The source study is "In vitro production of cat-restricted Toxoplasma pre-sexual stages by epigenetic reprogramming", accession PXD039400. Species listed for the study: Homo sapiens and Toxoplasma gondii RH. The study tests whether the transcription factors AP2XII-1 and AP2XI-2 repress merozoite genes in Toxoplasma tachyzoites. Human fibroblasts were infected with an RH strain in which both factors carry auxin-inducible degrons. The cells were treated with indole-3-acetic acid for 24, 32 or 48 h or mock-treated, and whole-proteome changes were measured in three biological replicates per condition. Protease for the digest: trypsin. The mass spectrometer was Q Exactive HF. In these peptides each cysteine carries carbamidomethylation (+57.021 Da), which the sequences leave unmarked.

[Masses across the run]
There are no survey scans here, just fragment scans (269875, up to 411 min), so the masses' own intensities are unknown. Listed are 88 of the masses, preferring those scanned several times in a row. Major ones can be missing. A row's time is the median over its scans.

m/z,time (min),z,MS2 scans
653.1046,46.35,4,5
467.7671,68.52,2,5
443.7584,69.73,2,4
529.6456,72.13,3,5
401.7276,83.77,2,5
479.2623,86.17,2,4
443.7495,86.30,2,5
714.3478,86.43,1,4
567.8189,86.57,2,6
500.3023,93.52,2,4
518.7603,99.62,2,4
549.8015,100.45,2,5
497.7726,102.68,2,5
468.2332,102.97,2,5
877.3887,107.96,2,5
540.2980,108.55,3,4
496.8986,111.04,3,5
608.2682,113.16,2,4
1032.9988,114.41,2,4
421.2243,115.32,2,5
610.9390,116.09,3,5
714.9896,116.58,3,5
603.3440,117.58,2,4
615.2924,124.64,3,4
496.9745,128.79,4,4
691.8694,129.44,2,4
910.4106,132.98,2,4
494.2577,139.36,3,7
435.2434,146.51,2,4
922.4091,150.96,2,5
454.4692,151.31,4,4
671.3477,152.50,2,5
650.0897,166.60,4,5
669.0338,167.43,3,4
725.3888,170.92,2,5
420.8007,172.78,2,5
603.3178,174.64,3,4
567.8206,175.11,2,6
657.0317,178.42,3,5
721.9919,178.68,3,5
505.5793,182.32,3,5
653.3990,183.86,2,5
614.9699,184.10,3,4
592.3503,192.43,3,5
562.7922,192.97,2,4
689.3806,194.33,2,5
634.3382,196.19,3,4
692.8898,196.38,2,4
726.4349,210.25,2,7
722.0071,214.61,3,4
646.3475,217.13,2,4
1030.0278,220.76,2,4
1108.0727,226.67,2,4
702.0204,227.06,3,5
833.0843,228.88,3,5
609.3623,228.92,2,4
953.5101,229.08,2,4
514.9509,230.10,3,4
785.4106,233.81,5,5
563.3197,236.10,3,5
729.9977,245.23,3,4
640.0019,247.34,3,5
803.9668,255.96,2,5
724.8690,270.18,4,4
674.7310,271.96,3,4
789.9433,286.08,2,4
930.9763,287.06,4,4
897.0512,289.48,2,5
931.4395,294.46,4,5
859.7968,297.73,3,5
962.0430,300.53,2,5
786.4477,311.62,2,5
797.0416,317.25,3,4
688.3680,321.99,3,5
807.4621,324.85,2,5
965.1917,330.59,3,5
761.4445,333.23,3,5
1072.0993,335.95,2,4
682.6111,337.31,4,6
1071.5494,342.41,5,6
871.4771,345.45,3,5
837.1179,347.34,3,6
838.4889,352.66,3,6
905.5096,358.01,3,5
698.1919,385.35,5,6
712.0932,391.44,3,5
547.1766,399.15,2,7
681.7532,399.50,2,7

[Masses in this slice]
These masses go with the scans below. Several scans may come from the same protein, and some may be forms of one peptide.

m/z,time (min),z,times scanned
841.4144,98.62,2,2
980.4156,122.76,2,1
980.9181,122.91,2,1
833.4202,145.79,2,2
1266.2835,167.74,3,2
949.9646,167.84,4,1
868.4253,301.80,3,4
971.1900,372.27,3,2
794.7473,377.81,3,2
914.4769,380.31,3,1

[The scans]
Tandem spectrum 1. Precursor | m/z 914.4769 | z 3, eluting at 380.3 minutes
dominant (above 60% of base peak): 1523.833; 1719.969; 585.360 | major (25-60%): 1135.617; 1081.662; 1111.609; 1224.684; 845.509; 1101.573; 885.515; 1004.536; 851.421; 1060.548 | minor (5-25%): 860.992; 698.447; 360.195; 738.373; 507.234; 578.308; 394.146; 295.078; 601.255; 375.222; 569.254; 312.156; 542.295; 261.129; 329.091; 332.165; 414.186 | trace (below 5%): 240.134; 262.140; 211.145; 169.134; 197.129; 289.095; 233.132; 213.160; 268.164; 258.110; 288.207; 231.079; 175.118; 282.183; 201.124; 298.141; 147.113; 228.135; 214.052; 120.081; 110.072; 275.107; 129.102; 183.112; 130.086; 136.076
Interpreted peaks: 147.113 y1+, 262.140 y2+, 375.222 y3+, 585.360 y5+, 698.447 y6+, 845.509 y7+, 1111.609 y9+, 1224.684 y10+, 1523.833 y13+, 1719.969 y15+, 1004.536 y18++, 213.160 b2+, 360.195 b3+, 507.234 b4+, 129.102 y1-H2O+, 130.086 y1-NH3+, 169.134 int. PV-CO, 197.129 int. PV, 211.145 int. LP, 228.135 int. VQ, 268.164 int. APV, 289.095 int. QC, 295.078 int. M(ox)M(ox), 312.156 int. PVD, 394.146 int. VM(ox)M(ox), 110.072 immonium H, 120.081 immonium F
Call: IVM(ox)M(ox)VQCGAPVDALIEHFLPLLDK
Posterior probability: 0.99
Alternative assignments: none close
Source protein: 6-phosphogluconate dehydrogenase, decarboxylating (BN1205_069740, B9Q3G7, Toxoplasma gondii)

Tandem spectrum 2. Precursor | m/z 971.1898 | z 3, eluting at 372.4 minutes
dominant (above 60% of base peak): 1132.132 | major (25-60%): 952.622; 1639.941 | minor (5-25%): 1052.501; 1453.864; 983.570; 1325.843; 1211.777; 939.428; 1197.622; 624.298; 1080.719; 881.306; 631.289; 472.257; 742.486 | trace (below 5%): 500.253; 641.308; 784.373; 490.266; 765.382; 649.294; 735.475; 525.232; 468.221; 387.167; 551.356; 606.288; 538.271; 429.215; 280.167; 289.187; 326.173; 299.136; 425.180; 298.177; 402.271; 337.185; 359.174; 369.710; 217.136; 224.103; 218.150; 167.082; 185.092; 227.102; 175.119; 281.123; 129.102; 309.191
Interpreted peaks: 218.150 y2+, 289.187 y3+, 402.271 y4+, 742.486 y7+, 952.622 y9+, 1080.719 y10+, 1211.777 y11+, 1453.864 y13+, 1639.941 y14+, 1132.132 y21++, 649.294 b6+, 129.102 y1-H2O+, 387.167 b4-H2O+, 500.253 b5-H2O+, 631.289 b6-H2O+, 167.082 int. PS-H2O, 185.092 int. PS, 227.102 int. PE, 280.167 int. PSL-H2O, 298.177 int. PSL, 299.136 int. PGGS, 326.173 int. PEV, 429.215 int. WEL, 525.232 int. PGGSPE, 551.356 int. PILVQ
Call: YGPSLMPGGSPEVWELMKPILVQIAAK
Posterior probability: 0.90
Alternative assignments: none close
Source protein: 6-phosphogluconate dehydrogenase, decarboxylating (BN1205_069740, B9Q3G7, Toxoplasma gondii)

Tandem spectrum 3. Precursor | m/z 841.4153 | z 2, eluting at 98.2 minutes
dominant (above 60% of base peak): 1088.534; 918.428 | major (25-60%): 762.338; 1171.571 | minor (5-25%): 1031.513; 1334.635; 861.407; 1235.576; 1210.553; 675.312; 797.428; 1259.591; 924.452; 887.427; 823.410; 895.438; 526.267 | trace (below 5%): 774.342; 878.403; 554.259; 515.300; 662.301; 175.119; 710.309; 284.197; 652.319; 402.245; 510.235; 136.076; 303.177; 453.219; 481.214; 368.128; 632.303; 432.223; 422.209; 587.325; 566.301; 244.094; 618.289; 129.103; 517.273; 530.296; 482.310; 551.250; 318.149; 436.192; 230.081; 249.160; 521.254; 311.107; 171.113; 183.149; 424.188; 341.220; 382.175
Interpreted peaks: 175.119 y1+, 303.177 y3+, 432.223 y4+, 618.289 y6+, 675.312 y7+, 762.338 y8+, 861.407 y9+, 918.428 y10+, 1031.513 y11+, 1088.534 y12+, 1235.576 y13+, 171.113 b2+, 284.197 b3+, 1171.571 y13-CH4SO+, 1334.635 y14-CH4SO+, 530.296 b5-CH4SO+, 244.094 int. GGE, 311.107 int. YM(ox), 318.149 int. M(ox)GL, 368.128 int. YM(ox)G, 424.188 int. LYM(ox), 481.214 int. LYM(ox)G, 136.076 immonium Y
Call: GILYM(ox)GLGVSGGEEGAR
Posterior probability: 0.99
Alternative assignments: none close
Source protein: 6-phosphogluconate dehydrogenase, decarboxylating (BN1205_069740, B9Q3G7, Toxoplasma gondii)

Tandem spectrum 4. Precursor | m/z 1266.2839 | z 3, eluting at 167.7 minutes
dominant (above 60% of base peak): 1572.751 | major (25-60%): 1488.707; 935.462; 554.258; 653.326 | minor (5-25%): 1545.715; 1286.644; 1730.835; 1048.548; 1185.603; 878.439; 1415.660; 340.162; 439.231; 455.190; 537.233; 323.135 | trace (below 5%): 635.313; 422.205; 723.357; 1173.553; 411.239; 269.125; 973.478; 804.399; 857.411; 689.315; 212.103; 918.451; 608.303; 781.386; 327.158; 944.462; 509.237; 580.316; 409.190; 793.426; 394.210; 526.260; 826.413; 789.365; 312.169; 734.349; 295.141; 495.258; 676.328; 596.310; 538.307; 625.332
Interpreted peaks: 580.316 y5+, 781.386 y8+, 878.439 y9+, 935.462 y10+, 1048.548 y11+, 1185.603 y12+, 1286.644 y13+, 1730.835 y17+, 1488.707 y29++, 1572.751 y31++, 554.258 b6+, 653.326 b7+, 857.411 y17-NH3++, 537.233 b6-NH3+, 635.313 b7-H2O+, 804.399 b9-NH3+, 526.260 a6+, 625.332 a7+, 212.103 int. PN, 269.125 int. PNG, 340.162 int. PNGA, 394.210 int. PAPGA, 439.231 int. PNGAV, 495.258 int. PAPGAT
Call: VDPNGAVPAPGATTFTQAELENACVTHIGPGGSGNYVK
Posterior probability: 0.90
Alternative assignments: none close
Source protein: 6-phosphogluconate dehydrogenase, decarboxylating (BN1205_069740, B9Q3G7, Toxoplasma gondii)

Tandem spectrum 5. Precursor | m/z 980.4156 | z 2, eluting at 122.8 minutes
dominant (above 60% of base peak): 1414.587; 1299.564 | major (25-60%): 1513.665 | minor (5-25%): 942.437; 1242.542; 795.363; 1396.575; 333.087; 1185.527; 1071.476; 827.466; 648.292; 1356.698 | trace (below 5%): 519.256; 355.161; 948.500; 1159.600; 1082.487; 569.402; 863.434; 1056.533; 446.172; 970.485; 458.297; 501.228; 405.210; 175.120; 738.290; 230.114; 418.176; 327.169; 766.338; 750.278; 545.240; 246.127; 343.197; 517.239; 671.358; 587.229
Interpreted peaks: 175.120 y1+, 405.210 y3+, 519.256 y4+, 648.292 y5+, 795.363 y6+, 942.437 y7+, 1071.476 y8+, 1185.527 y9+, 1242.542 y10+, 1299.564 y11+, 1414.587 y12+, 1513.665 y13+, 333.087 b3+, 446.172 b4+, 545.240 b5+, 1396.575 y12-H2O+, 418.176 a4+
Call: GDCLVDGGNEFFENTER at M+1
Posterior probability: 0.99
Alternative assignments: none close
Source protein: 6-phosphogluconate dehydrogenase, decarboxylating (BN1205_069740, B9Q3G7, Toxoplasma gondii)

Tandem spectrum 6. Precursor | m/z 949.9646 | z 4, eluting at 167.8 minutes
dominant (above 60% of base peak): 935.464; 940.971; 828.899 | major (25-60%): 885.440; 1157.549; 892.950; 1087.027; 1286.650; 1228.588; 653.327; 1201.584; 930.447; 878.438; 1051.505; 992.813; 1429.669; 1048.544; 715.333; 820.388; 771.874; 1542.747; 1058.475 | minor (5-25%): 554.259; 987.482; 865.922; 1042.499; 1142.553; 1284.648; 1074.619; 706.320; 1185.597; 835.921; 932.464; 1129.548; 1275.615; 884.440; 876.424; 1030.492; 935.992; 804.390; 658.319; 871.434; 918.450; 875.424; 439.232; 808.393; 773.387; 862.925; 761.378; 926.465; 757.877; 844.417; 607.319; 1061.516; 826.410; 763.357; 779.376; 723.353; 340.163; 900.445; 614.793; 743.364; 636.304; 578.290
Same neutral mass as scan 4, in a different charge state and at about the same time. The peaks in common include scan 4's b6+, b7+, y9+, y10+, y11+, y12+ and y13+.
Interpreted peaks: 878.438 y9+, 935.464 y10+, 1048.544 y11+, 1185.597 y12+, 1286.650 y13+, 773.387 y15++, 865.922 y17++, 930.447 y18++, 658.319 y19+++, 1051.505 y20++, 1087.027 y21++, 1201.584 y23++, 992.813 y29+++, 554.259 b6+, 653.327 b7+, 1042.499 y20-H2O++, 1142.553 y22-NH3++, 636.304 b7-NH3+, 804.390 b9-NH3+, 340.163 int. PNGA, 439.232 int. PNGAV
Call: VDPNGAVPAPGATTFTQAELENACVTHIGPGGSGNYVK
Posterior probability: 0.90
Alternative assignments: none close
Source protein: 6-phosphogluconate dehydrogenase, decarboxylating (BN1205_069740, B9Q3G7, Toxoplasma gondii)

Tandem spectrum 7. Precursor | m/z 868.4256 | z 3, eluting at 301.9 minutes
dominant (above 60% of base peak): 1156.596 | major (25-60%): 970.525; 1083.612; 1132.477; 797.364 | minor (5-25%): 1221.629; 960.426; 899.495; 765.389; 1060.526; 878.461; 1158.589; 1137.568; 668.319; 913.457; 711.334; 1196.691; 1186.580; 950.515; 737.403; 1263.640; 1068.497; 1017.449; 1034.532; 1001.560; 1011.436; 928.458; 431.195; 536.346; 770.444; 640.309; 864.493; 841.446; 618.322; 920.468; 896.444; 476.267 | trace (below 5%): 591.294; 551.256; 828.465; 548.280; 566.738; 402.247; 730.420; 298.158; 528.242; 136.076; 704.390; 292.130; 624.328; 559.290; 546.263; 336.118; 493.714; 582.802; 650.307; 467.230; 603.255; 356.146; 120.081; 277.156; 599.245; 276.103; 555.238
Interpreted peaks: 536.346 y4+, 770.444 y6+, 899.495 y7+, 970.525 y8+, 1083.612 y9+, 1196.691 y10+, 555.238 b5+, 668.319 b6+, 797.364 b7+, 960.426 b8+, 1017.449 b9+, 1132.477 b10+, 566.738 b10++, 650.307 b6-H2O+, 336.118 int. YGD, 136.076 immonium Y
Call: M(ox)VHNGIEYGDM(ox)QLIAEAYYLLK
Posterior probability: 0.99
Alternative assignments: none close
Source protein: 6-phosphogluconate dehydrogenase, decarboxylating (BN1205_069740, B9Q3G7, Toxoplasma gondii)

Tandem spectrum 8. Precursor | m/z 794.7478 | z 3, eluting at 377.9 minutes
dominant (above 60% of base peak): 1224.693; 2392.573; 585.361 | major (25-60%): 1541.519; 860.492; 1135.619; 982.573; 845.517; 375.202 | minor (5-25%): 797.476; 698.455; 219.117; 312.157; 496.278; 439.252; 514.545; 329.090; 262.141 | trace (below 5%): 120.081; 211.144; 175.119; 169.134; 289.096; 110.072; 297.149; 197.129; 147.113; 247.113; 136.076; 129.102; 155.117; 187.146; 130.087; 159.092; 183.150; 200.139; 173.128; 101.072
Relative to scan 1, the neutral mass is about 359.19 Da lighter. The peaks in common include that scan's y1+, y2+, y5+, y6+, y7+ and y10+.
Interpreted peaks: 147.113 y1+, 262.141 y2+, 585.361 y5+, 698.455 y6+, 845.517 y7+, 982.573 y8+, 1224.693 y10+, 860.492 y15++, 247.113 b2+, 129.102 y1-H2O+, 130.087 y1-NH3+, 219.117 a2+, 169.134 int. PV-CO, 183.150 int. LP-CO, 197.129 int. PV, 211.144 int. LP, 289.096 int. QC, 312.157 int. PVD, 496.278 int. PVDAL, 101.072 immonium Q, 110.072 immonium H, 120.081 immonium F
Call: M(ox)VQCGAPVDALIEHFLPLLDK
Posterior probability: 0.90
Alternative assignments: none close
Source protein: 6-phosphogluconate dehydrogenase, decarboxylating (BN1205_069740, B9Q3G7, Toxoplasma gondii)

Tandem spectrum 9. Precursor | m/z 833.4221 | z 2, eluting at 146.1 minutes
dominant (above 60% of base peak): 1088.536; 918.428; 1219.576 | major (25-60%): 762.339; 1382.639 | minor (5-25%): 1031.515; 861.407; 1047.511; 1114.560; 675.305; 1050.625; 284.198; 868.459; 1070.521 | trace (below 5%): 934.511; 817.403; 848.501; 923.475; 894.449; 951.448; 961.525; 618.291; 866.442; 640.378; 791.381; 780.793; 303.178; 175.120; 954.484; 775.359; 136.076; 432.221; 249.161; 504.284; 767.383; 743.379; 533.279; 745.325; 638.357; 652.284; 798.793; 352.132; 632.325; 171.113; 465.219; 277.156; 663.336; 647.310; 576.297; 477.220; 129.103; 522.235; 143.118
Relative to scan 3, the neutral mass is about 15.99 Da lighter. Shared peaks include scan 3's y4+, y6+, y7+, y8+, y9+, y10+, y11+ and y12+. Moved by the same mass: scan 3's y13+ to 1219.576.
Interpreted peaks: 175.120 y1+, 303.178 y3+, 432.221 y4+, 618.291 y6+, 675.305 y7+, 762.339 y8+, 861.407 y9+, 918.428 y10+, 1031.515 y11+, 1088.536 y12+, 1219.576 y13+, 1382.639 y14+, 171.113 b2+, 284.198 b3+, 1070.521 y12-H2O+, 143.118 a2+, 249.161 int. LY-CO, 277.156 int. LY, 352.132 int. YMG, 465.219 int. LYMG, 136.076 immonium Y
Call: GILYMGLGVSGGEEGAR
Posterior probability: 0.99
Alternative assignments: none close
Source protein: 6-phosphogluconate dehydrogenase, decarboxylating (BN1205_069740, B9Q3G7, Toxoplasma gondii)

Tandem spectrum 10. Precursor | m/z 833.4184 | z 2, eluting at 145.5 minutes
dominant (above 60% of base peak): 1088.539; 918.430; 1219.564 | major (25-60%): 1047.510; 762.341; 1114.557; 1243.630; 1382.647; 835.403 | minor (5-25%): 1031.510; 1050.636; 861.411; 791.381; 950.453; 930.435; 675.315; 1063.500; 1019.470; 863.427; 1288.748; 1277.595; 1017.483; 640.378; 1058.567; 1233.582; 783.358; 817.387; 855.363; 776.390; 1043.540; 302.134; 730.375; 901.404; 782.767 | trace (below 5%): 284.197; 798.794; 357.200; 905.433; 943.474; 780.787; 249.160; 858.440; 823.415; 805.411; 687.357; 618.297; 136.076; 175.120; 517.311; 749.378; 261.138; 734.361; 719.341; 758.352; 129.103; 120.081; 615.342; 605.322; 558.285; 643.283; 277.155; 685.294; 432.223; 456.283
Same precursor as scan 9. The peaks in common include that scan's y7+, y8+, y9+, y10+, y11+, y12+, y13+ and y14+.
Interpreted peaks: 175.120 y1+, 432.223 y4+, 675.315 y7+, 762.341 y8+, 861.411 y9+, 918.430 y10+, 1031.510 y11+, 1088.539 y12+, 1219.564 y13+, 1382.647 y14+, 284.197 b3+, 901.404 y10-NH3+, 249.160 int. LY-CO, 277.155 int. LY, 136.076 immonium Y
Call: GILYMGLGVSGGEEGAR
Posterior probability: 0.99
Alternative assignments: none close
Source protein: 6-phosphogluconate dehydrogenase, decarboxylating (BN1205_069740, B9Q3G7, Toxoplasma gondii)
Likely interfering peptide: LASGETVAAFCLTEPSSGSDAASIR, charge 3, m/z 833.07; its peaks: 517.311 y5+, 776.390 y8+, 863.427 y9+, 950.453 y10+, 1047.510 y11+, 1277.595 y13+

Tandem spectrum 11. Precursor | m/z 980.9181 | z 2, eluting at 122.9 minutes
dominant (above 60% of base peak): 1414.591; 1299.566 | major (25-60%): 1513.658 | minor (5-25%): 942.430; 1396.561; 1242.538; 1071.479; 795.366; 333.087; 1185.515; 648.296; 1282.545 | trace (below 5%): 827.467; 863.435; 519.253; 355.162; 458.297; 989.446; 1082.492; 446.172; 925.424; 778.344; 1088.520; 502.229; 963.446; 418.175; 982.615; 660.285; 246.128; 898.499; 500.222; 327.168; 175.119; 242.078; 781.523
Interpreted peaks: 175.119 y1+, 519.253 y4+, 648.296 y5+, 795.366 y6+, 942.430 y7+, 1071.479 y8+, 1185.515 y9+, 1242.538 y10+, 1299.566 y11+, 1414.591 y12+, 1513.658 y13+, 333.087 b3+, 446.172 b4+, 502.229 y4-NH3+, 778.344 y6-NH3+, 1282.545 y11-NH3+, 418.175 a4+
Call: GDCLVDGGNEFFENTER at M+2
Posterior probability: 0.99
Alternative assignments: none close
Source protein: 6-phosphogluconate dehydrogenase, decarboxylating (BN1205_069740, B9Q3G7, Toxoplasma gondii)

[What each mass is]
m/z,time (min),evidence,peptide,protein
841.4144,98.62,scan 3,GILYM(ox)GLGVSGGEEGAR,"6-phosphogluconate dehydrogenase, decarboxylating (B9Q3G7)"
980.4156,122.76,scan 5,GDCLVDGGNEFFENTER at M+1,"6-phosphogluconate dehydrogenase, decarboxylating (B9Q3G7)"
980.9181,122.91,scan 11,GDCLVDGGNEFFENTER at M+2,"6-phosphogluconate dehydrogenase, decarboxylating (B9Q3G7)"
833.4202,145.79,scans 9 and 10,GILYMGLGVSGGEEGAR,"6-phosphogluconate dehydrogenase, decarboxylating (B9Q3G7)"
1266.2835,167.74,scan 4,VDPNGAVPAPGATTFTQAELENACVTHIGPGGSGNYVK,"6-phosphogluconate dehydrogenase, decarboxylating (B9Q3G7)"
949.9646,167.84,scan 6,VDPNGAVPAPGATTFTQAELENACVTHIGPGGSGNYVK,"6-phosphogluconate dehydrogenase, decarboxylating (B9Q3G7)"
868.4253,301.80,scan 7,M(ox)VHNGIEYGDM(ox)QLIAEAYYLLK,"6-phosphogluconate dehydrogenase, decarboxylating (B9Q3G7)"
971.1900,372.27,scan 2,YGPSLMPGGSPEVWELMKPILVQIAAK,"6-phosphogluconate dehydrogenase, decarboxylating (B9Q3G7)"
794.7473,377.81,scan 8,M(ox)VQCGAPVDALIEHFLPLLDK,"6-phosphogluconate dehydrogenase, decarboxylating (B9Q3G7)"
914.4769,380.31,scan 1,IVM(ox)M(ox)VQCGAPVDALIEHFLPLLDK,"6-phosphogluconate dehydrogenase, decarboxylating (B9Q3G7)"

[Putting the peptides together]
- Scans 1, 2, 3, 4, 5, 6, 7, 8, 9, 10 and 11: 7 peptides of 6-phosphogluconate dehydrogenase, decarboxylating (BN1205_069740, B9Q3G7, Toxoplasma gondii). These scans cover residues 72-112 and 121-224 of its 505 residues.